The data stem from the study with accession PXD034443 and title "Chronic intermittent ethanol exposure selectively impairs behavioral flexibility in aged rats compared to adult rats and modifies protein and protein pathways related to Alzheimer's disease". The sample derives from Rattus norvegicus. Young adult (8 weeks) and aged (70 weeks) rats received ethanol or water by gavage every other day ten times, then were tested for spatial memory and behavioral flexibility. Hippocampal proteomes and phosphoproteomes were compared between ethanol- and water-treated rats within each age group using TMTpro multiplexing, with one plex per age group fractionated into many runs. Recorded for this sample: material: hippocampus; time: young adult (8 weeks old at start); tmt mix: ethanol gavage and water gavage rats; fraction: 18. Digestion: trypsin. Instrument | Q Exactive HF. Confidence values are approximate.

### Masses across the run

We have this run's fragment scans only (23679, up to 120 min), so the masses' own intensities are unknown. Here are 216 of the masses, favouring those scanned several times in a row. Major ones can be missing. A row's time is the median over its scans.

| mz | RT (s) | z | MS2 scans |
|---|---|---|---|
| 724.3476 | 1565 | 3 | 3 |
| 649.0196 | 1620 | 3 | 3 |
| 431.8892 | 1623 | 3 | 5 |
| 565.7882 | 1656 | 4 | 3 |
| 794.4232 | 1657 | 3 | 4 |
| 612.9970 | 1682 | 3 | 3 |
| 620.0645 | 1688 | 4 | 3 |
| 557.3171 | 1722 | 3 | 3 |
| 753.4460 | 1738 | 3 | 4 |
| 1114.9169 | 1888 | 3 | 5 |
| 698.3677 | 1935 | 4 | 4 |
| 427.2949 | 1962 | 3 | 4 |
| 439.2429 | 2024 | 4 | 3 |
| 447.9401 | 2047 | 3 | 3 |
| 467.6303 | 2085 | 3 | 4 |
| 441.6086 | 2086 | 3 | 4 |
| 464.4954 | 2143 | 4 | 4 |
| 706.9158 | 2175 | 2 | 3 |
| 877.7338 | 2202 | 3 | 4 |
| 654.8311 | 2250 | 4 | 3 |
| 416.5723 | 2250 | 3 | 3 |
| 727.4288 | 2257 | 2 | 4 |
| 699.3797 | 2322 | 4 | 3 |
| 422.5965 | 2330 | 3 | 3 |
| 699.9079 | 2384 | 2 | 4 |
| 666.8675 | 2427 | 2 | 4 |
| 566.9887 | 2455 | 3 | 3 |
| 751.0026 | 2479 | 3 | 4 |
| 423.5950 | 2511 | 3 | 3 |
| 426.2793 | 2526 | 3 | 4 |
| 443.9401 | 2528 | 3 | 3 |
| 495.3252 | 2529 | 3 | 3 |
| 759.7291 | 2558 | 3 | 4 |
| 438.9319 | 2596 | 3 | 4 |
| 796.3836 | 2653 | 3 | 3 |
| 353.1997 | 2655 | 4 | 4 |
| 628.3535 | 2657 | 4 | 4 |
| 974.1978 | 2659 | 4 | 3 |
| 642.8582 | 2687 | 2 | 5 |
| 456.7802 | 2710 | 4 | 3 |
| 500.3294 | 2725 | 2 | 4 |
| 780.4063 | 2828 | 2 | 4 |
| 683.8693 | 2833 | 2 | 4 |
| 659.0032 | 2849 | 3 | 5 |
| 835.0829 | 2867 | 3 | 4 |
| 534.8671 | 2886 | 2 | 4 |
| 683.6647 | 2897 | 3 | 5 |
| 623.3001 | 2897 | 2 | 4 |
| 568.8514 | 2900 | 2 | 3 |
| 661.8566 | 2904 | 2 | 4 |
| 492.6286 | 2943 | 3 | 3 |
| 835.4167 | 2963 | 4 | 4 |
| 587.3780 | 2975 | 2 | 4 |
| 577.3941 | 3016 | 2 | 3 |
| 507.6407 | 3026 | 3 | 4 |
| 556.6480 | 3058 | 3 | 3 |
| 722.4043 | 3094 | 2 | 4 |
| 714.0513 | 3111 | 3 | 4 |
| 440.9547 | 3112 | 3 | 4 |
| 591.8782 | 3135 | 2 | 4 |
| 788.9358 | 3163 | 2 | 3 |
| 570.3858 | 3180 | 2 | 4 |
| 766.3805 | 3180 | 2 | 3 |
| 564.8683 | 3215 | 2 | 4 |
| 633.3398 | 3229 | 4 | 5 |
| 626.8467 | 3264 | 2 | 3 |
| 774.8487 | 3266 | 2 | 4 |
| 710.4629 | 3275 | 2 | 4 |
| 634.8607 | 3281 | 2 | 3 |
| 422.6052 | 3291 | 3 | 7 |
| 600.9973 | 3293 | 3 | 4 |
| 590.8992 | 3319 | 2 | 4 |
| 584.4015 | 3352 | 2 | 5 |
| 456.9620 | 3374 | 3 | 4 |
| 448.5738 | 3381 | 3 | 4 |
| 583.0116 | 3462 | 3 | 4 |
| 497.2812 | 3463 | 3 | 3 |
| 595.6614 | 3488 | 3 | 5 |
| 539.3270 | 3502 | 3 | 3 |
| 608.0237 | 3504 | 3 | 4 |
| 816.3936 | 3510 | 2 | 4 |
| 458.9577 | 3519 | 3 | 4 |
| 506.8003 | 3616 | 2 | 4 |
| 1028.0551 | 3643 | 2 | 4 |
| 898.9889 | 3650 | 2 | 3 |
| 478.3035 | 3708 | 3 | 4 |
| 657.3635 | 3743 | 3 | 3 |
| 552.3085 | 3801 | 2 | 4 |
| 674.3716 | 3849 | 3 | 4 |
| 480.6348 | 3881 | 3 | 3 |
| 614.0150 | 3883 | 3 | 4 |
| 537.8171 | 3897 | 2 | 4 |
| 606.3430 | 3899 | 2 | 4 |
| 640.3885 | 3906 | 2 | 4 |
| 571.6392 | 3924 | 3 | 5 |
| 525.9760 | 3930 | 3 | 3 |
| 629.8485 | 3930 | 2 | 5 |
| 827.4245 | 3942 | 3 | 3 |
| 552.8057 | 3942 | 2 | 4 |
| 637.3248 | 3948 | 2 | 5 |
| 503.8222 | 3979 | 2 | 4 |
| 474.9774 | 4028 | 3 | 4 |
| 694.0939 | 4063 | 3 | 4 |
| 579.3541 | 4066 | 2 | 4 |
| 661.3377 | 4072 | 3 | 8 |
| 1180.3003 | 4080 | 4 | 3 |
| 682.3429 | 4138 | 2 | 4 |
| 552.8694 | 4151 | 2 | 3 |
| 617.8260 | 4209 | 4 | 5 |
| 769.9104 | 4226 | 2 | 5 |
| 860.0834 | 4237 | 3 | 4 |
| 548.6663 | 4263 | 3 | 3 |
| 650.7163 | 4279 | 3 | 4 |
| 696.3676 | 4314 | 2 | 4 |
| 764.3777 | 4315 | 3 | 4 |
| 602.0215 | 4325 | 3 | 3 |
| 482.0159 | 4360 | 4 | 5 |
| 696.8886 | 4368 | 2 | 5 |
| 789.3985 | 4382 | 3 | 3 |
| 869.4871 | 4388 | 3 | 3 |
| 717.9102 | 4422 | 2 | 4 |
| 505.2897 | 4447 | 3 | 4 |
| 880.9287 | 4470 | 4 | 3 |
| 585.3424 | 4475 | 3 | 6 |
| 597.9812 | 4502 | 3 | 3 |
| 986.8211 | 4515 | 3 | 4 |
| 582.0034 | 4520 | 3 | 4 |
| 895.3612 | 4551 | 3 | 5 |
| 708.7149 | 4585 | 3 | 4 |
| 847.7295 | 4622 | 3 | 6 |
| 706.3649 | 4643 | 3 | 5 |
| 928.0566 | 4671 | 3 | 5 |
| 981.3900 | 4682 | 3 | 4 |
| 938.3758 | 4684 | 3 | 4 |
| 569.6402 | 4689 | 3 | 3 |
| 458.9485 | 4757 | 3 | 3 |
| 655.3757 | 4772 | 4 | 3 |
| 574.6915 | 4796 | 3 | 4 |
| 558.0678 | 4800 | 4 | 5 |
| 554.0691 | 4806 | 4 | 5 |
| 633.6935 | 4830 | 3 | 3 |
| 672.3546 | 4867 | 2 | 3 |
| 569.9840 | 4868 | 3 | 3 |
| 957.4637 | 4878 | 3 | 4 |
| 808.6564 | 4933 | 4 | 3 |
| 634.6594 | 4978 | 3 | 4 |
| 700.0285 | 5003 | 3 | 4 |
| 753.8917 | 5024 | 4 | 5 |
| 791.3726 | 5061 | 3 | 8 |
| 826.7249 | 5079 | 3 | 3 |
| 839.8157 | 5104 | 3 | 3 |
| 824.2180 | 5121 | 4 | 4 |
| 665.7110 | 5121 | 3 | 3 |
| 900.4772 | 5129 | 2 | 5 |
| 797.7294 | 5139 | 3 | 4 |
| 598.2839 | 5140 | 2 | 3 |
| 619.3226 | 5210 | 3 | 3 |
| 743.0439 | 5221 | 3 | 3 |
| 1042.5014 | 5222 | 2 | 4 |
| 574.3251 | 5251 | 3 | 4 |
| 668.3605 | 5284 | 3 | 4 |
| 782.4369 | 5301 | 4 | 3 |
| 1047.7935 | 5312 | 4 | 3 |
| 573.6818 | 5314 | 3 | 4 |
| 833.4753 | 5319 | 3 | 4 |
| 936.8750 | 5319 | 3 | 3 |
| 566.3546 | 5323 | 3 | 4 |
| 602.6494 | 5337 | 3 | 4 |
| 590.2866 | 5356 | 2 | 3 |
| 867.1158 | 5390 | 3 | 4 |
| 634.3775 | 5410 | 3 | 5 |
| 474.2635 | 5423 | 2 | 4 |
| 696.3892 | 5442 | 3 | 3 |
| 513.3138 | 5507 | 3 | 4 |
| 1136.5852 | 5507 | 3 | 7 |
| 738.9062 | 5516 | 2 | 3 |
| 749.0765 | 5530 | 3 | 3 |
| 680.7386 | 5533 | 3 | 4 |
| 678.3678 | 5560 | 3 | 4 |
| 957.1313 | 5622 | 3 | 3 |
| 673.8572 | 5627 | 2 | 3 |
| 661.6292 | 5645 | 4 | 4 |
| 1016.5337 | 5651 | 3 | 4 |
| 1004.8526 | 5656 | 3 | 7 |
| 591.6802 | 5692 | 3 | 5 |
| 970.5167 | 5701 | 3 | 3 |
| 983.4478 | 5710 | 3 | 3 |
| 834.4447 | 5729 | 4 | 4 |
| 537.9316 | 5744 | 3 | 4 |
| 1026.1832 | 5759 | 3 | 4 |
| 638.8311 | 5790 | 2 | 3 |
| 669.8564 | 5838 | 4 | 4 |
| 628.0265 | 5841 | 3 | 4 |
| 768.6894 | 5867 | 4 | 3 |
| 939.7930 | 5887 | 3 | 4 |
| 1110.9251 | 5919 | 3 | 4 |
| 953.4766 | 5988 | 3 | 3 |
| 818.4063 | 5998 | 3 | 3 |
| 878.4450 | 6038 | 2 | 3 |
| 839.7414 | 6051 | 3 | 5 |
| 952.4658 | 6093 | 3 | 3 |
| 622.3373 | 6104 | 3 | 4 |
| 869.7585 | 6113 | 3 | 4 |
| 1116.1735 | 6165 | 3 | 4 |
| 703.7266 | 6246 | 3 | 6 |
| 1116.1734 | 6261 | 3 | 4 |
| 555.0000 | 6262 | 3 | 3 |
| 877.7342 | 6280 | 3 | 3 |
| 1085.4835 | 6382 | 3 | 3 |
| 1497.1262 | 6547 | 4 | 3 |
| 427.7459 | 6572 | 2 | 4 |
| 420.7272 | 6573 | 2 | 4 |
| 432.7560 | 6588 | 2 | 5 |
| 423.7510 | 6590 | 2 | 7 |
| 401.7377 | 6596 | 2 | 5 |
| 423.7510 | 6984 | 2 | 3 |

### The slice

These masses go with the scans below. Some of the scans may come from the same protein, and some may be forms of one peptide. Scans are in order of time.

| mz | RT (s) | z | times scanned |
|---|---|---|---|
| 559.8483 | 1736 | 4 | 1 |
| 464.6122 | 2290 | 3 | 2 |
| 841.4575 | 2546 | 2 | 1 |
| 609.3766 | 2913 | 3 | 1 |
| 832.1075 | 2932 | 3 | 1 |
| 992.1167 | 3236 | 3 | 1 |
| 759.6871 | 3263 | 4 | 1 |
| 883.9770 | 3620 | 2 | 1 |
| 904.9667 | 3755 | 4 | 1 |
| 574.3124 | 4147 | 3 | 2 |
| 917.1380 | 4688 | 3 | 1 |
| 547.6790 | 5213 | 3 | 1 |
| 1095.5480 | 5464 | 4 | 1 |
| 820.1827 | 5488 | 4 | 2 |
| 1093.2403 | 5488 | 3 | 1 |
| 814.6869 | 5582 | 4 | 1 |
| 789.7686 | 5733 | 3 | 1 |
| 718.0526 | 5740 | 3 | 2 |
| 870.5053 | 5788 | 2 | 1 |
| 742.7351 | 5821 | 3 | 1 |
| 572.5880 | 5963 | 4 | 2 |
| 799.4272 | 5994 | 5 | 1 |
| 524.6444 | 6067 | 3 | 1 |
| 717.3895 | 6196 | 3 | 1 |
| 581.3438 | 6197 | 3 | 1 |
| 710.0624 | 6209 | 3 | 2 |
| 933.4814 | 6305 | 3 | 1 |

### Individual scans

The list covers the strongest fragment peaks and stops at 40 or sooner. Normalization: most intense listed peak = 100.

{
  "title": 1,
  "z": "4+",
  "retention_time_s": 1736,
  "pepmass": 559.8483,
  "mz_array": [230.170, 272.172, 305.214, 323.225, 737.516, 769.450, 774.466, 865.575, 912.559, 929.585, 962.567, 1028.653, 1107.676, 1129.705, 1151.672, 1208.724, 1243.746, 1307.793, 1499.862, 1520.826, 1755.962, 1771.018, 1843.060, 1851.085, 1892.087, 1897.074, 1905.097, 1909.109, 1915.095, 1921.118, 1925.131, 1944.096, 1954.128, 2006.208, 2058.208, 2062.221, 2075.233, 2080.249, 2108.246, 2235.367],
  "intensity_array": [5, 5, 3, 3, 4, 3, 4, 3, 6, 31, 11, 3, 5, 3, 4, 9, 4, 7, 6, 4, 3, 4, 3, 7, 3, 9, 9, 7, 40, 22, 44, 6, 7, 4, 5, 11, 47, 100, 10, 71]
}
Likeliest peptide: (tmtpro)-K(tmtpro)QQNTVPQK(tmtpro)PR (confidence 0.99)
Protein: Polymerase delta-interacting protein 3 (Poldip3, A6HT84)
Matched peaks:
y2 +PR 272.172
y5 +PQK(tmtpro) 929.585
y6 +V 1028.653
y7 +T 1129.705
y8 +N 1243.746
y10 +QQ 1499.862
b1 +(tmtpro)-K(tmtpro) 737.516
b2 +Q 865.575
b4 +QN 1107.676
b5 +T 1208.724
b6 +V 1307.793
y5-NH3 912.559
whole tag 305.214

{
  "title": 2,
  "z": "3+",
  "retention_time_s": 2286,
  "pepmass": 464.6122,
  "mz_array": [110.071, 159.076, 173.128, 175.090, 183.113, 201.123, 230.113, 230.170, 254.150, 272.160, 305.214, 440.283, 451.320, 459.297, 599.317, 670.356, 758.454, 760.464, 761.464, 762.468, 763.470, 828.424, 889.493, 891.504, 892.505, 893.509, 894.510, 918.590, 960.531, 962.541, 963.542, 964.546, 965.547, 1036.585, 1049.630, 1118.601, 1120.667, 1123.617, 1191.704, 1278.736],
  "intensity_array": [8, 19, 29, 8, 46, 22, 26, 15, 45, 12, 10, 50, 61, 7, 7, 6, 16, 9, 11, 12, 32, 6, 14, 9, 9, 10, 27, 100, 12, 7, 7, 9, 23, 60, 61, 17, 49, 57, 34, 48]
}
Likeliest peptide: (tmtpro)-ISAAMYK(tmtpro) (confidence 0.50); alternatively (tmtpro)-MASSFLK(tmtpro) (confidence 0.05); alternatively other (confidence 0.45)
More than one peptide fits the precursor and some of the fragments.
Protein: Cytoplasmic FMR1-interacting protein (Cyfip2, A0A0G2JT63), if the peptide is right
Matched peaks (best match):
y1 +K(tmtpro) 451.320
whole tag 305.214

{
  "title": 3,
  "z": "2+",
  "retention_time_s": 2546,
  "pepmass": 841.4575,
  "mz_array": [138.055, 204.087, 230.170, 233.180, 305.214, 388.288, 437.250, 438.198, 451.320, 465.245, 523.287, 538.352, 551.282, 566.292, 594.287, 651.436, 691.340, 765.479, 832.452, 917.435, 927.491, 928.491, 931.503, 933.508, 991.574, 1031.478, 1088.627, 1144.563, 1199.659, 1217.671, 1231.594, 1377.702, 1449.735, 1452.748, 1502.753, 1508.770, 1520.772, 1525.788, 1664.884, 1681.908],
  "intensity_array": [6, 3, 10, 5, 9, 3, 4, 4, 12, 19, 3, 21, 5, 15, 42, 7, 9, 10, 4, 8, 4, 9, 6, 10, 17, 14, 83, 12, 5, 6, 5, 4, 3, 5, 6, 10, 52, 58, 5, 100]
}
Likeliest peptide: (tmtpro)-C(cam)EPPENISK(tmtpro) (confidence 0.99)
Protein: MAP7 domain-containing protein 2 (Map7d2, D4A4L4)
Matched peaks:
y1 +K(tmtpro) 451.320
y2 +S 538.352
y3 +I 651.436
y4 +N 765.479
y6 +PE 991.574
y7 +P 1088.627
y8 +E 1217.671
b1 +(tmtpro)-C(cam) 465.245
b2 +E 594.287
b3 +P 691.340
b5 +PE 917.435
b6 +N 1031.478
b7 +I 1144.563
b8 +S 1231.594
y8-H2O 1199.659
a1 437.250
a2 566.292
parent-H2O^2 832.452
parent 1681.908
int PPEN 438.198
int PPENI 551.282
whole tag 305.214

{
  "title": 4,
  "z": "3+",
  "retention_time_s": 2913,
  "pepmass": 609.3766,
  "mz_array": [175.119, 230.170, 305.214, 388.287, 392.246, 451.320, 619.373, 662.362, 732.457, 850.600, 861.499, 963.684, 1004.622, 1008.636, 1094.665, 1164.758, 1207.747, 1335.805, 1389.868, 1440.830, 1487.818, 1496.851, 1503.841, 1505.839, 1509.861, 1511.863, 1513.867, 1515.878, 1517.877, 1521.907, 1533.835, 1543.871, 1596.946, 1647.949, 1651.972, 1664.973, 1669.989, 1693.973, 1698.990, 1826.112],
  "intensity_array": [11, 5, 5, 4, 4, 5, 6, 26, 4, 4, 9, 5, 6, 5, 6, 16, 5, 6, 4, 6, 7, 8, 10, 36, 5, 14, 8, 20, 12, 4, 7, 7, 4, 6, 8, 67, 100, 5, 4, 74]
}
Likeliest peptide: (tmtpro)-SVQLK(tmtpro)PGAYVR (confidence 0.99)
Protein: F-box only protein 7 (Fbxo7, Q68FS3)
Matched peaks:
y1 +R 175.119
y6 662.362
y7 +K(tmtpro) 1094.665
y8 +L 1207.747
y9 +Q 1335.805
b1 +(tmtpro)-S 392.246
b3 +VQ 619.373
b4 +L 732.457
b5 +K(tmtpro) 1164.758
b8 +PGA 1389.868
parent 1826.112
whole tag 305.214

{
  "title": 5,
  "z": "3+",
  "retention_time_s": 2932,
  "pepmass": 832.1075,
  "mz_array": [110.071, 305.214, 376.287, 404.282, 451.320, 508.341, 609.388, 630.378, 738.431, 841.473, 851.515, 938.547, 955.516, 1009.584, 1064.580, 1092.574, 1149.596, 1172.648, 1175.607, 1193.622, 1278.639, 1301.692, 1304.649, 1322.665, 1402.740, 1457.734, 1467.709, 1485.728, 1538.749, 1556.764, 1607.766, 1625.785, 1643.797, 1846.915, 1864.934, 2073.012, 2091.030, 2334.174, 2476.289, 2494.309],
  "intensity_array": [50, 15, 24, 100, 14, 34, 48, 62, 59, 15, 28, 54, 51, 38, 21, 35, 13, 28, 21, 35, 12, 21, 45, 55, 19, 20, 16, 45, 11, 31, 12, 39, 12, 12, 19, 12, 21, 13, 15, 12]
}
Likeliest peptide: (tmtpro)-VPEPNNHTEYASIETGK(tmtpro) (confidence 0.99)
Protein: Tyrosine-protein phosphatase non-receptor type substrate 1 (Sirpa, P97710)
Matched peaks:
y1 +K(tmtpro) 451.320
y2 +G 508.341
y3 +T 609.388
y4 +E 738.431
y5 +I 851.515
y6 +S 938.547
y7 +A 1009.584
y8 +Y 1172.648
y9 +E 1301.692
y10 +T 1402.740
y14 1864.934
y16 +PE 2091.030
b1 +(tmtpro)-V 404.282
b3 +PE 630.378
b5 +PN 841.473
b6 +N 955.516
b7 +H 1092.574
b8 +T 1193.622
b9 +E 1322.665
b10 +Y 1485.728
b11 +A 1556.764
b12 +S 1643.797
y14-H2O 1846.915
y16-H2O 2073.012
b8-H2O 1175.607
b9-H2O 1304.649
b10-H2O 1467.709
b11-H2O 1538.749
b12-H2O 1625.785
a1 376.287
a7 1064.580
a10 1457.734
parent 2494.309
Imm-H 110.071
whole tag 305.214

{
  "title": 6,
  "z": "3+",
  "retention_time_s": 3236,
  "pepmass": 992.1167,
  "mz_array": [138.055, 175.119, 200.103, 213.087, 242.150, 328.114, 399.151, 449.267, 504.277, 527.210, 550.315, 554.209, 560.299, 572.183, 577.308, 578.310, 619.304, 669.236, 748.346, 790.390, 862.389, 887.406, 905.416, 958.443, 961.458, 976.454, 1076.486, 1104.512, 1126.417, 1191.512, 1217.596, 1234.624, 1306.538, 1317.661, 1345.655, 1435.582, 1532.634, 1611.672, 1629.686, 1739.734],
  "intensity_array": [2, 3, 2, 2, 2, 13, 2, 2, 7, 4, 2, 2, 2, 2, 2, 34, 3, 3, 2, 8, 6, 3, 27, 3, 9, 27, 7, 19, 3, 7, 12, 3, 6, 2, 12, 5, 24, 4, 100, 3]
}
Likeliest peptide: (tmtpro)-GSEPDDAQLQPPEDDDVNEDTVER (confidence 0.99)
Protein: RELT-like protein 2 (Rell2, Q5FVJ4)
Matched peaks:
y1 +R 175.119
y4 +TVE 504.277
y5 +D 619.304
y6 +E 748.346
y7 +N 862.389
y8 +V 961.458
y9 +D 1076.486
y10 +D 1191.512
y11 +D 1306.538
y12 +E 1435.582
y13 +P 1532.634
y14 +P 1629.686
b2 +(tmtpro)-GS 449.267
b3 +E 578.310
b5 +PD 790.390
b6 +D 905.416
b7 +A 976.454
b8 +Q 1104.512
b9 +L 1217.596
b10 +Q 1345.655
y14-H2O 1611.672
y15-H2O 1739.734
b3-H2O 560.299
b6-H2O 887.406
b7-H2O 958.443
a3 550.315
a10 1317.661
int AQ 200.103
int PD 213.087
int QL 242.150
int PDD 328.114
int PDDA 399.151
int PDDAQ 527.210
int PPEDD 554.209
int PEDDD 572.183
int PPEDDD 669.236

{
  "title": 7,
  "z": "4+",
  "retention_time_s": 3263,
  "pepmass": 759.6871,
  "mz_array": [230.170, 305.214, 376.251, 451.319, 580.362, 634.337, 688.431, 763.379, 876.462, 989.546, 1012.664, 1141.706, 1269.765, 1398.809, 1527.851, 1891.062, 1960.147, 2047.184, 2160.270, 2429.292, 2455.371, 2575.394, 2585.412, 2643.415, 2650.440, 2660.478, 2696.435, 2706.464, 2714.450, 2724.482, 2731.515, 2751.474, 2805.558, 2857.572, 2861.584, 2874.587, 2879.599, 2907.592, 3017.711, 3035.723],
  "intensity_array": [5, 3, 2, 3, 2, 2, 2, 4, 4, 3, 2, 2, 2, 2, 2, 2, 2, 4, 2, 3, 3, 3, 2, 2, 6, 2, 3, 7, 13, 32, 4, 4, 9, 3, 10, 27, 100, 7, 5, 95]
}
Likeliest peptide: (tmtpro)-AEEELLSK(tmtpro)EEQEK(tmtpro)EK(tmtpro) (confidence 0.90)
Protein: MAP7 domain-containing protein 2 (Map7d2, D4A4L4)
Matched peaks:
y1 +K(tmtpro) 451.319
y2 +E 580.362
y3 +K(tmtpro) 1012.664
y4 +E 1141.706
y5 +Q 1269.765
y6 +E 1398.809
y7 +E 1527.851
y8 +K(tmtpro) 1960.147
y9 +S 2047.184
y10 +L 2160.270
y14 2660.478
b1 +(tmtpro)-A 376.251
b3 +EE 634.337
b4 +E 763.379
b5 +L 876.462
b6 +L 989.546
b14 2585.412
parent 3035.723
whole tag 305.214

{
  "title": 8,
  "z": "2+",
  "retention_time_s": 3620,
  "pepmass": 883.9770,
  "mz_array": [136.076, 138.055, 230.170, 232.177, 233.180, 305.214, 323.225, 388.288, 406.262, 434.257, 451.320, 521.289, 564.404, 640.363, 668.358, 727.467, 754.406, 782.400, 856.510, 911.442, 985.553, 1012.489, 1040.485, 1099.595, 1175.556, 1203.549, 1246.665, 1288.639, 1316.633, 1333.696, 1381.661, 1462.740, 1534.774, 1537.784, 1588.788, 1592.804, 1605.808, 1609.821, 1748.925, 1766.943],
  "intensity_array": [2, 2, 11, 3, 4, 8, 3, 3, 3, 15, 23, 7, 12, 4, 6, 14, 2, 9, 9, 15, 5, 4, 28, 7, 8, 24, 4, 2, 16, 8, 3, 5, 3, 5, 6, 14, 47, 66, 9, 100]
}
Likeliest peptide: (tmtpro)-ESFNEEYLK(tmtpro) (confidence 0.99)
Protein: Acid sphingomyelinase-like phosphodiesterase (Smpdl3b, Q4V7D9)
Matched peaks:
y1 +K(tmtpro) 451.320
y2 +L 564.404
y3 +Y 727.467
y4 +E 856.510
y5 +E 985.553
y6 +N 1099.595
y7 +F 1246.665
y8 +S 1333.696
b1 +(tmtpro)-E 434.257
b2 +S 521.289
b3 +F 668.358
b4 +N 782.400
b5 +E 911.442
b6 +E 1040.485
b7 +Y 1203.549
b8 +L 1316.633
a1 406.262
a3 640.363
a4 754.406
a6 1012.489
a7 1175.556
a8 1288.639
parent 1766.943
Imm-Y 136.076
whole tag 305.214

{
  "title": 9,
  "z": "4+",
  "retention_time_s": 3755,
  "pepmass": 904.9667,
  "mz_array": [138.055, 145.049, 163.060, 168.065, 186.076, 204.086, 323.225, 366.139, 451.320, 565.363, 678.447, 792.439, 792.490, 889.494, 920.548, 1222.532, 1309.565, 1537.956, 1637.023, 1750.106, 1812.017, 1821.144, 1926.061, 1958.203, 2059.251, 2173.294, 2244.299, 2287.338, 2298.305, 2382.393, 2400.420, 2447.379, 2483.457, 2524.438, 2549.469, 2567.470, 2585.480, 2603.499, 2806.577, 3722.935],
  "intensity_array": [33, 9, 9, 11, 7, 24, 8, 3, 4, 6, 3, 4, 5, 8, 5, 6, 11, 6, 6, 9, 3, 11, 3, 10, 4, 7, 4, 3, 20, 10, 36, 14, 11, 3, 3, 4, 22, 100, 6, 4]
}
Likeliest peptide: (tmtpro)-IN(HexNAc2Hex5)NTHALVSLLQNLNK(tmtpro) (confidence 0.90)
Protein: Cadherin-13 (Cdh13, F1M7X3)
Matched peaks:
y1 +K(tmtpro) 451.320
y2 +N 565.363
y3 +L 678.447
y4 +N 792.490
y5 +Q 920.548
HexNAc fragment 138.055
HexNAc-2H2O 168.065
HexNAc-H2O 186.076
HexNAc 204.086
HexHexNAc 366.139
Y0 2400.420
Y1 2603.499
Y2 2806.577

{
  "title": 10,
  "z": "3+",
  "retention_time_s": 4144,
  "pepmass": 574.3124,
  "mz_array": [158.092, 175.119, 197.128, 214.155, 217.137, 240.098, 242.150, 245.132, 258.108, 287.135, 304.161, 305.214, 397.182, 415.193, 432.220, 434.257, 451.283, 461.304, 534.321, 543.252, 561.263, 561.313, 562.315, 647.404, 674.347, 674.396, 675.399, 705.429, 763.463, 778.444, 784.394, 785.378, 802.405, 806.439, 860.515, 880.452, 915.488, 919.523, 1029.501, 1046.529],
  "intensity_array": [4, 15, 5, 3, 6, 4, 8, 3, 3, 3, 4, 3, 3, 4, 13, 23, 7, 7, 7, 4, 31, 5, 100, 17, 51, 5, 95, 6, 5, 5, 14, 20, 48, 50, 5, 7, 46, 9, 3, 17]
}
Likeliest peptide: (tmtpro)-EQIMLQIEQER (confidence 0.99)
Protein: MAP7 domain-containing protein 2 (Map7d2, D4A4L4)
Matched peaks:
y1 +R 175.119
y2 +E 304.161
y3 +Q 432.220
y4 +E 561.263
y5 +I 674.347
y6 +Q 802.405
y7 +L 915.488
y8 +M 1046.529
b1 +(tmtpro)-E 434.257
b2 +Q 562.315
b3 +I 675.399
b4 +M 806.439
b5 +L 919.523
y1-NH3 158.092
y2-NH3 287.135
y3-NH3 415.193
y4-H2O 543.252
y6-H2O 784.394
y6-NH3 785.378
y8-NH3 1029.501
a2 534.321
a3 647.404
a4 778.444
int QI-CO 214.155
int IM-CO 217.137
int EQ-H2O 240.098
int QI 242.150
int IM 245.132
int EQ 258.108
whole tag 305.214

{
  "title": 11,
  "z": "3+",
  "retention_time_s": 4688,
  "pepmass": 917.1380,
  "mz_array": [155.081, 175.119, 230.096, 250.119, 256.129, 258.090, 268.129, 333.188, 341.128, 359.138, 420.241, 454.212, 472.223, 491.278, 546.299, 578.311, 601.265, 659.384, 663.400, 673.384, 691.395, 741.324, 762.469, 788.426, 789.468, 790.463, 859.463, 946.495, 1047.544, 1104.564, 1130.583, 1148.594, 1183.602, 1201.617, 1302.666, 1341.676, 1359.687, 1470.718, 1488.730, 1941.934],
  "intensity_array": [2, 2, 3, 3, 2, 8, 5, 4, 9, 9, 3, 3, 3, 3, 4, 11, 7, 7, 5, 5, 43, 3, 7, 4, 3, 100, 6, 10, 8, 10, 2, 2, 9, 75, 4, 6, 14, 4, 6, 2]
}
Likeliest peptide: (tmtpro)-DASLVPC(cam)TLEGTPGTSAELNVGTR (confidence 0.99)
Protein: RELT-like protein 2 (Rell2, Q5FVJ4)
Matched peaks:
y1 +R 175.119
y3 +GT 333.188
y5 +NV 546.299
y6 +L 659.384
y7 +E 788.426
y8 +A 859.463
y9 +S 946.495
y11 +GT 1104.564
y12 +P 1201.617
y13 +T 1302.666
y14 +G 1359.687
y15 +E 1488.730
b1 +(tmtpro)-D 420.241
b2 +A 491.278
b3 +S 578.311
b4 +L 691.395
b5 +V 790.463
b7 +PC(cam) 1047.544
b8 +T 1148.594
y12-H2O 1183.602
y14-H2O 1341.676
y15-H2O 1470.718
y19-H2O 1941.934
b4-H2O 673.384
b8-H2O 1130.583
a4 663.400
a5 762.469
int PG 155.081
int PC(cam)-CO 230.096
int GTP 256.129
int PC(cam) 258.090
int PC(cam)T-H2O 341.128
int PC(cam)T 359.138
int PC(cam)TL 472.223
int PC(cam)TLE 601.265

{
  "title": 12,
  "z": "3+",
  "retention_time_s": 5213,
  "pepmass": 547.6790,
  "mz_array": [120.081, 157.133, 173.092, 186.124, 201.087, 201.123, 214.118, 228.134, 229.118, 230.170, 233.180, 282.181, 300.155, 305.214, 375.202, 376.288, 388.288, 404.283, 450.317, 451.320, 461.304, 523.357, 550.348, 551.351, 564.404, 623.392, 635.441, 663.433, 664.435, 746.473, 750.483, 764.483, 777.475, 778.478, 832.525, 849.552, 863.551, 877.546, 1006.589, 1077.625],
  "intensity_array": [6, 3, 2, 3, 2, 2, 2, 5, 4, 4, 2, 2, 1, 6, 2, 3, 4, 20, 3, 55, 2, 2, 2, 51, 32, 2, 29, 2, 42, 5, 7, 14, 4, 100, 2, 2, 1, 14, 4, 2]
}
Likeliest peptide: (tmtpro)-VFLNVEALK(tmtpro) (confidence 0.99)
Protein: DENN domain containing 10 (Dennd10, A0ABK0LUV8)
Matched peaks:
y1 +K(tmtpro) 451.320
y2 +L 564.404
y3 +A 635.441
y4 +E 764.483
y5 +V 863.551
b1 +(tmtpro)-V 404.283
b2 +F 551.351
b3 +L 664.435
b4 +N 778.478
b5 +V 877.546
b6 +E 1006.589
b7 +A 1077.625
y4-H2O 746.473
a1 376.288
a2 523.357
a4 750.483
a5 849.552
int EA-CO 173.092
int NV-CO 186.124
int EA 201.087
int VE-CO 201.123
int NV 214.118
int LN 228.134
int VE 229.118
int VEA 300.155
int FLN 375.202
Imm-F 120.081
whole tag 305.214

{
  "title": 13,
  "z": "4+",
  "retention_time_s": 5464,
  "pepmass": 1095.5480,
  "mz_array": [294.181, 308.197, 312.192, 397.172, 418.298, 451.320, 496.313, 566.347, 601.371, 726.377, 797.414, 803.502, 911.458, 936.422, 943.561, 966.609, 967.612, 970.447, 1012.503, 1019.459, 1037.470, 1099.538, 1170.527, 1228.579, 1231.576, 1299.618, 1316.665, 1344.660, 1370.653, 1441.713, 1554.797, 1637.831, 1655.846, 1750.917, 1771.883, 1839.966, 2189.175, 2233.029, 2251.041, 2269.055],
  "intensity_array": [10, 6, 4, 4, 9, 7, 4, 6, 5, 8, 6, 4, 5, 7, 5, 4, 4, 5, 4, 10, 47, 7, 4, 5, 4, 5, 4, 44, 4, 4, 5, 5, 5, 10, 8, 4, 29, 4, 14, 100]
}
Likeliest peptide: (tmtpro)-DGESENTPPLPLTLAASIPPSDTGTATAAAESTNAC(cam)DK(tmtpro) (confidence 0.99)
Protein: MAP7 domain-containing protein 2 (Map7d2, D4A4L4)
Matched peaks:
y1 +K(tmtpro) 451.320
y2 +D 566.347
y3 +C(cam) 726.377
y4 +A 797.414
y5 +N 911.458
y6 +T 1012.503
y7 +S 1099.538
y8 +E 1228.579
y9 +A 1299.618
y10 +A 1370.653
y20 2269.055
b6 936.422
b7 +T 1037.470
b9 +PP 1231.576
b10 +L 1344.660
b11 +P 1441.713
b12 +L 1554.797
b13 +T 1655.846
b15 +LA 1839.966
y20-H2O 2251.041
b7-H2O 1019.459
b13-H2O 1637.831
b14-H2O 1750.917
a10 1316.665
int PLT-H2O 294.181
int PPL 308.197
int PLT 312.192
int PPSD 397.172
int PLTLA 496.313

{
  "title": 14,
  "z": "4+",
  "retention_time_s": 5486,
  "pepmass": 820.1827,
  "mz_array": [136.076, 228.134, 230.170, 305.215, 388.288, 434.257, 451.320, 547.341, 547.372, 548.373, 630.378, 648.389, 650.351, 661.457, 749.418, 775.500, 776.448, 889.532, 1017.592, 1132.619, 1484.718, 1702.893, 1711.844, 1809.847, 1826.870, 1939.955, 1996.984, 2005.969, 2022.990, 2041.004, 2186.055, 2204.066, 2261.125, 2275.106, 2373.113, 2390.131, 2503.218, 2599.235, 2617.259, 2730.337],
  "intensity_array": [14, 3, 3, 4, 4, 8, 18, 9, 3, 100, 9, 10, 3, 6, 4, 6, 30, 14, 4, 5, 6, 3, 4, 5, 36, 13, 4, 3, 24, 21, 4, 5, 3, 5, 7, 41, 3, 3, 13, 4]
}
Likeliest peptide: (tmtpro)-EITQIQDTNDINDITYADLNLPK(tmtpro) with a sodium ion in place of a proton (+21.982 Da); the site is not settled (confidence 0.90)
Protein: Tyrosine-protein phosphatase non-receptor type substrate 1 (Sirpa, P97710)
Matched peaks:
y1 +K(tmtpro) 451.320
y2 +P 548.373
y3 +L 661.457
y4 +N 775.500
y12 1702.893
y17 2261.125
b1 +(tmtpro)-E 434.257
b2 +I 547.341
b3 +T 648.389
b4 +Q 776.448
b5 +I 889.532
b6 +Q 1017.592
b7 +D 1132.619
b13 1826.870
b14 +I 1939.955
b15 +T 2041.004
b16 +Y 2204.066
b17 +A 2275.106
b18 +D 2390.131
b19 +L 2503.218
b20 +N 2617.259
b21 +L 2730.337
b3-H2O 630.378
b13-NH3 1809.847
b15-H2O 2022.990
b16-H2O 2186.055
b18-NH3 2373.113
b20-H2O 2599.235
int IN 228.134
Imm-Y 136.076
whole tag 305.215

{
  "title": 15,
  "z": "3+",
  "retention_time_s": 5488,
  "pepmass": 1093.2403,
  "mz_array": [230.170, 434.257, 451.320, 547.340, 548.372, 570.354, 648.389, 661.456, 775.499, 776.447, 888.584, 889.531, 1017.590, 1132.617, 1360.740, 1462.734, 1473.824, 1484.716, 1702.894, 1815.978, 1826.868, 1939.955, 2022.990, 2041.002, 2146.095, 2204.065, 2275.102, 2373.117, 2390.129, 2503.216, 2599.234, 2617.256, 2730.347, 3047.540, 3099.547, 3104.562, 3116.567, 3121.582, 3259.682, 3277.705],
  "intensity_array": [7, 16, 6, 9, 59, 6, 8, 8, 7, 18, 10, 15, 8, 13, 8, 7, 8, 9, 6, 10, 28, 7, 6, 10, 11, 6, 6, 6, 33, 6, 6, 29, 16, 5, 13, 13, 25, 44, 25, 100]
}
The same neutral mass as scan 14, in a different charge state and at about the same time. Recurring here: that scan's b19, b20, b21, y1, y2, y3, y4 and y12.
Likeliest peptide: (tmtpro)-EITQIQDTNDINDITYADLNLPK(tmtpro), carrying a sodium ion in place of a proton (+21.982 Da) at an undetermined site (confidence 0.90)
Protein: Tyrosine-protein phosphatase non-receptor type substrate 1 (Sirpa, P97710)
Matched peaks:
y1 +K(tmtpro) 451.320
y2 +P 548.372
y3 +L 661.456
y4 +N 775.499
y5 +L 888.584
y12 1702.894
y13 +I 1815.978
y16 +TND 2146.095
b1 +(tmtpro)-E 434.257
b2 +I 547.340
b3 +T 648.389
b4 +Q 776.447
b5 +I 889.531
b6 +Q 1017.590
b7 +D 1132.617
b10 +TND 1462.734
b13 +IND(na) 1826.868
b14 +I 1939.955
b15 +T 2041.002
b16 +Y 2204.065
b17 +A 2275.102
b18 +D 2390.129
b19 +L 2503.216
b20 +N 2617.256
b21 +L 2730.347
b15-H2O 2022.990
b18-NH3 2373.117
b20-H2O 2599.234
parent 3277.705

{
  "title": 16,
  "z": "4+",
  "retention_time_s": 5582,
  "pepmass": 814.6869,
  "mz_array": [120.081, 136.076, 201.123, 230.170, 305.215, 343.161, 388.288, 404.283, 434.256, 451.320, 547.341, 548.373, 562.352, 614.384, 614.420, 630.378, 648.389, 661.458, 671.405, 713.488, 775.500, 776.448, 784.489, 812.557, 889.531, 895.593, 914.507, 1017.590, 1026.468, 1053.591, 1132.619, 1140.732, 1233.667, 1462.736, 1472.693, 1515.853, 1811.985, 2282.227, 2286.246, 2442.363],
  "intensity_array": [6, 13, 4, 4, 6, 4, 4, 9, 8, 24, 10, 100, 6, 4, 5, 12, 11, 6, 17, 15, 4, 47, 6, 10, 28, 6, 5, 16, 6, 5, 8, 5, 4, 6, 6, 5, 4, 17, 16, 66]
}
Against scan 15, the neutral mass is about 21.98 Da lighter. Shared peaks include that scan's b5, b6, b7, b10, y1, y2, y3 and y4.
Likeliest peptide: (tmtpro)-EITQIQDTNDINDITYADLNLPK(tmtpro) (confidence 0.99)
Protein: Tyrosine-protein phosphatase non-receptor type substrate 1 (Sirpa, P97710)
Matched peaks:
y1 +K(tmtpro) 451.320
y2 +P 548.373
y3 +L 661.458
y4 +N 775.500
b1 +(tmtpro)-E 434.256
b2 +I 547.341
b3 +T 648.389
b4 +Q 776.448
b5 +I 889.531
b6 +Q 1017.590
b7 +D 1132.619
b8 +T 1233.667
b10 +ND 1462.736
b3-H2O 630.378
int NDI 343.161
Imm-Y 136.076
whole tag 305.215

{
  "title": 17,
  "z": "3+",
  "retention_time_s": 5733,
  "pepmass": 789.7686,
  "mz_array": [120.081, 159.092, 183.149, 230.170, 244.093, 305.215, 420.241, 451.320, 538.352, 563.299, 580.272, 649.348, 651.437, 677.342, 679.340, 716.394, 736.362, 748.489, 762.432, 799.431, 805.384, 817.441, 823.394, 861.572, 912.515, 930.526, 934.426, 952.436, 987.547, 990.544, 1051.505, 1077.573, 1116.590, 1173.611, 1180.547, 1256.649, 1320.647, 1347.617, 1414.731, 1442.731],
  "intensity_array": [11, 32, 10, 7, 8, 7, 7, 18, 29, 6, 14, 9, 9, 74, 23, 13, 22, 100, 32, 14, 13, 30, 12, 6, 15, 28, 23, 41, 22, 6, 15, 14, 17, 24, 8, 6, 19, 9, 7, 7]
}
Likeliest peptide: (tmtpro)-FTYTLGEGM(ox)WLPLSK(tmtpro) (confidence 0.99)
Protein: RCG46046 (Astn1, A6ID38)
Matched peaks:
y1 +K(tmtpro) 451.320
y2 +S 538.352
y3 +L 651.437
y4 +P 748.489
y5 +L 861.572
b3 +(tmtpro)-FTY 716.394
b4 +T 817.441
b5 +L 930.526
b6 +G 987.547
b7 +E 1116.590
b8 +G 1173.611
b9 +M(ox) 1320.647
b4-H2O 799.431
b5-H2O 912.515
b9-CH4SO 1256.649
b10-CH4SO 1442.731
int GEG 244.093
Imm-F 120.081
Imm-W 159.092
whole tag 305.215

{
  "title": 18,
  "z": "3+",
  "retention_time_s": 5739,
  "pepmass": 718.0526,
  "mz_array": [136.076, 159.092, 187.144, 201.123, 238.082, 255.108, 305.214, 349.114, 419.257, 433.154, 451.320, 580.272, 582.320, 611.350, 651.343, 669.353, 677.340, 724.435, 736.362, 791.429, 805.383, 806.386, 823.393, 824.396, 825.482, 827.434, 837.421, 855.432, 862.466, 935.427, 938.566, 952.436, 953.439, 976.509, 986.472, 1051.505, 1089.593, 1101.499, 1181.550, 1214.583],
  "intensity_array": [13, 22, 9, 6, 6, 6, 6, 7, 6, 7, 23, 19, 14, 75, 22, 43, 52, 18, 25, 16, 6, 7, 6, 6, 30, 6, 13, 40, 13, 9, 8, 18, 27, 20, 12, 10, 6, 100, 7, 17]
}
Likeliest peptide: (tmtpro)-NYSWMDIITIC(cam)K(tmtpro) (confidence 0.99)
Protein: Acireductone dioxygenase (Adi1, Q562C9)
Matched peaks:
y1 +K(tmtpro) 451.320
y2 +C(cam) 611.350
y3 +I 724.435
y4 +T 825.482
y5 +I 938.566
b1 +(tmtpro)-N 419.257
b2 +Y 582.320
b3 +S 669.353
b4 +W 855.432
b5 +M 986.472
b6 +D 1101.499
b7 +I 1214.583
b3-H2O 651.343
b4-H2O 837.421
a4 827.434
int WMD 433.154
Imm-Y 136.076
Imm-W 159.092
whole tag 305.214

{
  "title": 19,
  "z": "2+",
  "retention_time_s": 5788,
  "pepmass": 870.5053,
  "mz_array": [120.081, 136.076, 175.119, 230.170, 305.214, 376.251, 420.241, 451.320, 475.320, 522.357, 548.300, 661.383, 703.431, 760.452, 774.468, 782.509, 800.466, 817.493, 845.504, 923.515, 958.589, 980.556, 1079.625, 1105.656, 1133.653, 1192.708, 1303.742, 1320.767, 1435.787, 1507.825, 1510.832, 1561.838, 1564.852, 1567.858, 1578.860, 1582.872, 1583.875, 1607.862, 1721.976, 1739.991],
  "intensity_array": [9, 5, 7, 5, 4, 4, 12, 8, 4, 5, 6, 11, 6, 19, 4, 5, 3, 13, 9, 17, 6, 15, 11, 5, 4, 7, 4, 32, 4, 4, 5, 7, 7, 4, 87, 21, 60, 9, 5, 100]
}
Likeliest peptide: (tmtpro)-DQLVYPLLAFTR (confidence 0.99)
Protein: F-box only protein 7 (Fbxo7, Q68FS3)
Matched peaks:
y1 +R 175.119
y7 817.493
y8 +Y 980.556
y9 +V 1079.625
y10 +L 1192.708
y11 +Q 1320.767
b1 +(tmtpro)-D 420.241
b2 +Q 548.300
b3 +L 661.383
b4 +V 760.452
b5 +Y 923.515
b7 +PL 1133.653
y7-NH3 800.466
y11-NH3 1303.742
a7 1105.656
parent 1739.991
Imm-F 120.081
Imm-Y 136.076
whole tag 305.214

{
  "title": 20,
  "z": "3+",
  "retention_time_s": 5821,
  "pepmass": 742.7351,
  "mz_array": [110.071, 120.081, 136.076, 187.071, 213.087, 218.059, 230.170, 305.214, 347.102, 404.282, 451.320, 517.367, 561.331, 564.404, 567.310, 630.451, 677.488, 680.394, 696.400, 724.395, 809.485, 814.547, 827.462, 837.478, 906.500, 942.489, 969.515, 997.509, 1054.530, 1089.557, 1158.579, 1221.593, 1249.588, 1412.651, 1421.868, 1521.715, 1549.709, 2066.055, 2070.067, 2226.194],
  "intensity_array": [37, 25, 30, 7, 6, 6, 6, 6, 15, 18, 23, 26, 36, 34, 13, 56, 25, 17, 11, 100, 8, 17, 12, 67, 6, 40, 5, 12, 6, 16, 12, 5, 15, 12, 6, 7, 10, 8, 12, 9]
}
Likeliest peptide: (tmtpro)-FDLFDFC(cam)YHLLK(tmtpro) (confidence 0.99)
Protein: Cytoplasmic FMR1-interacting protein (Cyfip2, A0A0G2JT63)
Matched peaks:
y1 +K(tmtpro) 451.320
y2 +L 564.404
y3 +L 677.488
y4 +H 814.547
b2 +(tmtpro)-FD 567.310
b3 +L 680.394
b4 +F 827.462
b5 +D 942.489
b6 +F 1089.557
b7 +C(cam) 1249.588
b8 +Y 1412.651
b9 +H 1549.709
a7 1221.593
a9 1521.715
parent 2226.194
Imm-H 110.071
Imm-F 120.081
Imm-Y 136.076
whole tag 305.214

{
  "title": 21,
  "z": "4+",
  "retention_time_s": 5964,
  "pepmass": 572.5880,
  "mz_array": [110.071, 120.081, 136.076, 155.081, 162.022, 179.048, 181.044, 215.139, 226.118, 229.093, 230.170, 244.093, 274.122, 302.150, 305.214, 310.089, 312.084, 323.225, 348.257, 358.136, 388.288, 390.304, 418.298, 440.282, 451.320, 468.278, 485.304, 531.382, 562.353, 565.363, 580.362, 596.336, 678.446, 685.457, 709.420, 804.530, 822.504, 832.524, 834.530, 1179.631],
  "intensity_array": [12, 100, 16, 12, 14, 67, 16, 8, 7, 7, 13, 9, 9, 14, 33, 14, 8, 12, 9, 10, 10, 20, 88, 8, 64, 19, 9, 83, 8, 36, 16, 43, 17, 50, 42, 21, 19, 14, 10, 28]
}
Likeliest peptide: (tmtpro)-YQILNNEVFAILNK(tmtpro) (confidence 0.99)
Protein: Cytoplasmic FMR1-interacting protein (Cyfip2, A0A0G2JT63)
Matched peaks:
y1 +K(tmtpro) 451.320
y2 +N 565.363
y3 +L 678.446
b1 +(tmtpro)-Y 468.278
b2 +Q 596.336
b3 +I 709.420
b4 +L 822.504
b7 +NNE 1179.631
a1 440.282
int NNE 358.136
Imm-F 120.081
Imm-Y 136.076
whole tag 305.214

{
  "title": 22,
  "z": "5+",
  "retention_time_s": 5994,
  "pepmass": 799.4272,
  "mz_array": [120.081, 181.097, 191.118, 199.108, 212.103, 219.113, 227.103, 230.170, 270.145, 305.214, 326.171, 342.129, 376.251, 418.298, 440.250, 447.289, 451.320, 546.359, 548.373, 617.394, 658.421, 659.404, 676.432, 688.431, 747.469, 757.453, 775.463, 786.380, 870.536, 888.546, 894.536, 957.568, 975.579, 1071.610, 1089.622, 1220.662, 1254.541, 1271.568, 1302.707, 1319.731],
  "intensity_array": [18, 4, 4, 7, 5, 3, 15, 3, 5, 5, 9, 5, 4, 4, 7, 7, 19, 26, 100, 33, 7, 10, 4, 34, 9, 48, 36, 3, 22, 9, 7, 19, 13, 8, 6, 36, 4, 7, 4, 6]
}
Likeliest peptide: (tmtpro)-AAVAASLSNMVLAPTLQSMQQNQDPEVFAQPK(tmtpro) (confidence 0.99)
Protein: 5'-(N(7)-methylguanosine 5'-triphospho)-[mRNA] hydrolase (Dcp1a, D4AE80)
Matched peaks:
y1 +K(tmtpro) 451.320
y2 +P 548.373
y3 +Q 676.432
y4 +A 747.469
y5 +F 894.536
b1 +(tmtpro)-A 376.251
b2 +A 447.289
b3 +V 546.359
b4 +A 617.394
b5 +A 688.431
b6 +S 775.463
b7 +L 888.546
b8 +S 975.579
b9 +N 1089.622
b10 +M 1220.662
b11 +V 1319.731
y3-H2O 658.421
y3-NH3 659.404
b6-H2O 757.453
b7-H2O 870.536
b8-H2O 957.568
b9-H2O 1071.610
b11-NH3 1302.707
int PT-H2O 181.097
int FA-CO 191.118
int PT 199.108
int FA 219.113
int PE 227.103
int APT 270.145
int PEV 326.171
int DPE 342.129
int PTLQ 440.250
Imm-F 120.081
whole tag 305.214

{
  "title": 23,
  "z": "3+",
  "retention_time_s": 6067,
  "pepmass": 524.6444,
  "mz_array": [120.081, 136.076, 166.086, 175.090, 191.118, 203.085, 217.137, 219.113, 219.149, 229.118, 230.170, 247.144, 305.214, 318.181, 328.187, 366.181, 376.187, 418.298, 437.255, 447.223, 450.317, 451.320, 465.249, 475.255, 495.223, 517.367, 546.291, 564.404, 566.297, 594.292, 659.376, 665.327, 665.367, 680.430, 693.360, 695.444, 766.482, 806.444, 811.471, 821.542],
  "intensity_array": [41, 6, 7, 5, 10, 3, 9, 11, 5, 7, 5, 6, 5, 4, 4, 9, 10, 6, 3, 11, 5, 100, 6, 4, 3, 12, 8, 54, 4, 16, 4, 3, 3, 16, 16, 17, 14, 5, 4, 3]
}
Likeliest peptide: FAFVEVIAMIK(tmtpro) (confidence 0.99)
Protein: Cytoplasmic FMR1-interacting protein (Cyfip2, A0A0G2JT63)
Matched peaks:
y1 +K(tmtpro) 451.320
y2 +I 564.404
y3 +M 695.444
y4 +A 766.482
b2 +FA 219.113
b3 +F 366.181
b4 +V 465.249
b5 +E 594.292
b6 +V 693.360
b7 +I 806.444
a2 191.118
a4 437.255
a5 566.297
a6 665.367
int AM-CO 175.090
int AM 203.085
int FV-CO 219.149
int VE 229.118
int FV 247.144
int AFV 318.181
int VEV 328.187
int FVE 376.187
int AFVE 447.223
int FVEV 475.255
Imm-F 120.081
whole tag 305.214

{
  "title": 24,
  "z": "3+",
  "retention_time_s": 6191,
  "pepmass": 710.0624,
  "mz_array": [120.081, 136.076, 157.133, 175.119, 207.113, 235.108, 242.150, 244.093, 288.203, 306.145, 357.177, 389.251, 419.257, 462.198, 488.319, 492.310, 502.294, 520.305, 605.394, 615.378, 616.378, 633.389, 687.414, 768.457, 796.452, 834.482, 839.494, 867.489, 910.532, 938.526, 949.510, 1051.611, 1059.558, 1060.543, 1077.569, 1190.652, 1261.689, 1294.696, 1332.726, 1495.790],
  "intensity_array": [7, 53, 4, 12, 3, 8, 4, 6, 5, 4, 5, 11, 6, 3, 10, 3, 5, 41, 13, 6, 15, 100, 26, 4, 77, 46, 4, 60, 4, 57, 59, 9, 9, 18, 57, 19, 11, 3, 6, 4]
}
Likeliest peptide: (tmtpro)-NTIYAALQDFAQVTLR (confidence 0.99)
Protein: Cytoplasmic FMR1-interacting protein (Cyfip2, A0A0G2JT63)
Matched peaks:
y1 +R 175.119
y2 +L 288.203
y3 +T 389.251
y4 +V 488.319
y5 +Q 616.378
y6 +A 687.414
y7 +F 834.482
y8 +D 949.510
y9 +Q 1077.569
y10 +L 1190.652
y11 +A 1261.689
y12 +A 1332.726
y13 +Y 1495.790
b1 +(tmtpro)-N 419.257
b2 +T 520.305
b3 +I 633.389
b4 +Y 796.452
b5 +A 867.489
b6 +A 938.526
b7 +L 1051.611
b9 +QD 1294.696
y9-H2O 1059.558
y9-NH3 1060.543
b2-H2O 502.294
b3-H2O 615.378
a2 492.310
a3 605.394
a4 768.457
a5 839.494
a6 910.532
int YA-CO 207.113
int YA 235.108
int LQ 242.150
int QD 244.093
int YAA 306.145
int LQD 357.177
int QDFA 462.198
Imm-F 120.081
Imm-Y 136.076

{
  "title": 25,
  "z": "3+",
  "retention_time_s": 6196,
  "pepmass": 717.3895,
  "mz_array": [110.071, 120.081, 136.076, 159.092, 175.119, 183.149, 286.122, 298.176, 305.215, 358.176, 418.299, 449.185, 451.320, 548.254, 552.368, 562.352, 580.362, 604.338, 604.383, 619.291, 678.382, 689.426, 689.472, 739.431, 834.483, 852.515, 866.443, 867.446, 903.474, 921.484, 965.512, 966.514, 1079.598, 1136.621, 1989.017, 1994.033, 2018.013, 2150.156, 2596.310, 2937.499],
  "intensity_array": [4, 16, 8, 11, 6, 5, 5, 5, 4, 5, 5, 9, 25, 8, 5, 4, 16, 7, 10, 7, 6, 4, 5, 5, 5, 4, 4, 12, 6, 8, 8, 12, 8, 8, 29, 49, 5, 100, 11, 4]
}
Likeliest peptide: (tmtpro)-NTIYAALQDFAQVTLR, carrying a sodium ion in place of a proton (+21.982 Da) at an undetermined site (confidence 0.40); alternatively (tmtpro)-LSVLDMSENYLEK(tmtpro) as its M+1 isotope (confidence 0.10); alternatively other (confidence 0.50)
More than one peptide fits the precursor and some of the fragments.
Protein: Cytoplasmic FMR1-interacting protein (Cyfip2, A0A0G2JT63), if the peptide is right
Matched peaks (best match):
y1 +R 175.119
y7 834.483
y15^2 866.443
b6-NH3 921.484
parent 2150.156
Imm-F 120.081
Imm-Y 136.076
whole tag 305.215

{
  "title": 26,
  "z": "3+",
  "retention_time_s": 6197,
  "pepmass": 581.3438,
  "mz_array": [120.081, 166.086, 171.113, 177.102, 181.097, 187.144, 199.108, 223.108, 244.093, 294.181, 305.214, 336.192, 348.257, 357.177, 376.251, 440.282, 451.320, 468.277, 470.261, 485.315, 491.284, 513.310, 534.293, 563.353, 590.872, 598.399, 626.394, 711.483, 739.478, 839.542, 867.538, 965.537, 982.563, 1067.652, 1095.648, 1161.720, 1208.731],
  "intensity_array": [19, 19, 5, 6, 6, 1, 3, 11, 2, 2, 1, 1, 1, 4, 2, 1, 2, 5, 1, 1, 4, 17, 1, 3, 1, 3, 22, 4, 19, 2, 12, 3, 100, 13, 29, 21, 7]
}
Likeliest peptide: (tmtpro)-AHLIQDLLPTLGF (confidence 0.99)
Protein: F-box only protein 7 (Fbxo7, Q68FS3)
Matched peaks:
y1 +F 166.086
y2 +G 223.108
y3 +L 336.192
y5 +PT 534.293
b1 +(tmtpro)-A 376.251
b2 +H 513.310
b3 +L 626.394
b4 +I 739.478
b5 +Q 867.538
b6 +D 982.563
b7 +L 1095.648
b8 +L 1208.731
b6-NH3 965.537
a1 348.257
a2 485.315
a3 598.399
a4 711.483
a5 839.542
a7 1067.652
int LG 171.113
int PT-H2O 181.097
int PT 199.108
int QD 244.093
int IQD 357.177
int LIQD 470.261
Imm-F 120.081
whole tag 305.214

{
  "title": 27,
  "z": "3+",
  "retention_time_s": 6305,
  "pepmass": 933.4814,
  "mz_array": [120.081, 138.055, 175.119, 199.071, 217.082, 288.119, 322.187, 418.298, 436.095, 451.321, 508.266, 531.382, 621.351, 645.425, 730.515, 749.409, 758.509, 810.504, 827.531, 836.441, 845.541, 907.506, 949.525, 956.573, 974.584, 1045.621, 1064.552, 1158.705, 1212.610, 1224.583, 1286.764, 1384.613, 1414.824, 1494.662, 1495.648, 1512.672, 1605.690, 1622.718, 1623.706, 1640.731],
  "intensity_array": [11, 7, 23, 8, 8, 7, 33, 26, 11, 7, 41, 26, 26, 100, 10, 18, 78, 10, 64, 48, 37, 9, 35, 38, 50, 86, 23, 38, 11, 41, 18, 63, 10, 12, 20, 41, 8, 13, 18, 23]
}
Likeliest peptide: (tmtpro)-LLNISEALQQC(cam)C(cam)DLSQLWFR (confidence 0.99)
Protein: Cytoplasmic FMR1-interacting protein (Cyfip2, A0A0G2JT63)
Matched peaks:
y1 +R 175.119
y2 +F 322.187
y3 +W 508.266
y4 +L 621.351
y5 +Q 749.409
y6 +S 836.441
y7 +L 949.525
y8 +D 1064.552
y9 +C(cam) 1224.583
y10 +C(cam) 1384.613
y11 +Q 1512.672
y12 +Q 1640.731
b1 +(tmtpro)-L 418.298
b2 +L 531.382
b3 +N 645.425
b4 +I 758.509
b5 +S 845.541
b6 +E 974.584
b7 +A 1045.621
b8 +L 1158.705
b9 +Q 1286.764
b10 +Q 1414.824
y11-H2O 1494.662
y11-NH3 1495.648
y12-H2O 1622.718
y12-NH3 1623.706
b5-H2O 827.531
b6-H2O 956.573
a4 730.515
int SE-H2O 199.071
int SE 217.082
int SEA 288.119
int C(cam)C(cam)D 436.095
Imm-F 120.081

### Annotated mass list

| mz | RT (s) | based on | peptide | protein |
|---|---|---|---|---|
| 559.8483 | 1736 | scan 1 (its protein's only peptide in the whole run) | (tmtpro)-K(tmtpro)QQNTVPQK(tmtpro)PR | Poldip3 (rests on one peptide) |
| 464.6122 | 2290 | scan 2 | (tmtpro)-ISAAMYK(tmtpro) (only a guess) | Cyfip2, if the peptide is right |
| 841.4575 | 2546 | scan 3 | (tmtpro)-C(cam)EPPENISK(tmtpro) | Map7d2 |
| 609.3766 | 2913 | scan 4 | (tmtpro)-SVQLK(tmtpro)PGAYVR | Fbxo7 |
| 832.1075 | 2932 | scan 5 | (tmtpro)-VPEPNNHTEYASIETGK(tmtpro) | Sirpa |
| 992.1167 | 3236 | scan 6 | (tmtpro)-GSEPDDAQLQPPEDDDVNEDTVER | Rell2 |
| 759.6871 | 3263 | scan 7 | (tmtpro)-AEEELLSK(tmtpro)EEQEK(tmtpro)EK(tmtpro) | Map7d2 |
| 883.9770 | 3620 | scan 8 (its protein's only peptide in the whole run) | (tmtpro)-ESFNEEYLK(tmtpro) | Smpdl3b (rests on one peptide) |
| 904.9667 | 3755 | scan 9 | (tmtpro)-IN(HexNAc2Hex5)NTHALVSLLQNLNK(tmtpro) | Cdh13 |
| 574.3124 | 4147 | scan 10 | (tmtpro)-EQIMLQIEQER | Map7d2 |
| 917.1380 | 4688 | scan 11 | (tmtpro)-DASLVPC(cam)TLEGTPGTSAELNVGTR | Rell2 |
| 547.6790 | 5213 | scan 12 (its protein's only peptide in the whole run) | (tmtpro)-VFLNVEALK(tmtpro) | Dennd10 (rests on one peptide) |
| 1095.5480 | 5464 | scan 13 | (tmtpro)-DGESENTPPLPLTLAASIPPSDTGTATAAAESTNAC(cam)DK(tmtpro) | Map7d2 |
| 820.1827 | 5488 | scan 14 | (tmtpro)-EITQIQDTNDINDITYADLNLPK(tmtpro) and a sodium ion in place of a proton (+21.982 Da), position not fixed by the fragments | Sirpa |
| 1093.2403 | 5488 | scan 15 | (tmtpro)-EITQIQDTNDINDITYADLNLPK(tmtpro) plus a sodium ion in place of a proton (+21.982 Da), site not determined | Sirpa |
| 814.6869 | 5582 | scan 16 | (tmtpro)-EITQIQDTNDINDITYADLNLPK(tmtpro) | Sirpa |
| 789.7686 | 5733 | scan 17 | (tmtpro)-FTYTLGEGM(ox)WLPLSK(tmtpro) | Astn1 |
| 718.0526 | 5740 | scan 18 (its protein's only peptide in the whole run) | (tmtpro)-NYSWMDIITIC(cam)K(tmtpro) | Adi1 (rests on one peptide) |
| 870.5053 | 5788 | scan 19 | (tmtpro)-DQLVYPLLAFTR | Fbxo7 |
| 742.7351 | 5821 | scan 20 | (tmtpro)-FDLFDFC(cam)YHLLK(tmtpro) | Cyfip2 |
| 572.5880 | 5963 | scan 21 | (tmtpro)-YQILNNEVFAILNK(tmtpro) | Cyfip2 |
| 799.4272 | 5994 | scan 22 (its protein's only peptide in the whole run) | (tmtpro)-AAVAASLSNMVLAPTLQSMQQNQDPEVFAQPK(tmtpro) | Dcp1a (rests on one peptide) |
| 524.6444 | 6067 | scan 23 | FAFVEVIAMIK(tmtpro) | Cyfip2 |
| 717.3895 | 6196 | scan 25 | (tmtpro)-NTIYAALQDFAQVTLR plus a sodium ion in place of a proton (+21.982 Da), site not determined (only a guess) | Cyfip2, if the peptide is right |
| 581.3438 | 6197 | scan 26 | (tmtpro)-AHLIQDLLPTLGF | Fbxo7 |
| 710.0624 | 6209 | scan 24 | (tmtpro)-NTIYAALQDFAQVTLR | Cyfip2 |
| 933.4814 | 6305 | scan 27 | (tmtpro)-LLNISEALQQC(cam)C(cam)DLSQLWFR | Cyfip2 |

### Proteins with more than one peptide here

- Scans 3, 7, 10 and 13: 4 peptides of MAP7 domain-containing protein 2 (Map7d2, D4A4L4). These scans cover residues 165-202, 304-312, 506-520 and 558-568 of its 763 residues.
- Scans 4, 19 and 26: 3 peptides of F-box only protein 7 (Fbxo7, Q68FS3). These scans cover residues 28-40, 276-286 and 310-321 of its 522 residues.
- Scans 5, 14, 15 and 16: 2 peptides of Tyrosine-protein phosphatase non-receptor type substrate 1 (Sirpa, P97710). These scans cover residues 421-443 and 451-467 of its 509 residues.
- Scans 6 and 11: 2 peptides of RELT-like protein 2 (Rell2, Q5FVJ4). These scans cover residues 51-74 and 243-266 of its 302 residues.
- Scans 20, 21, 23, 24 and 27: 5 peptides of Cytoplasmic FMR1-interacting protein (Cyfip2, A0A0G2JT63). These scans cover residues 448-458, 477-492, 629-648, 1198-1209 and 1235-1248 of its 1278 residues. Scans 2 and 25 may belong here too.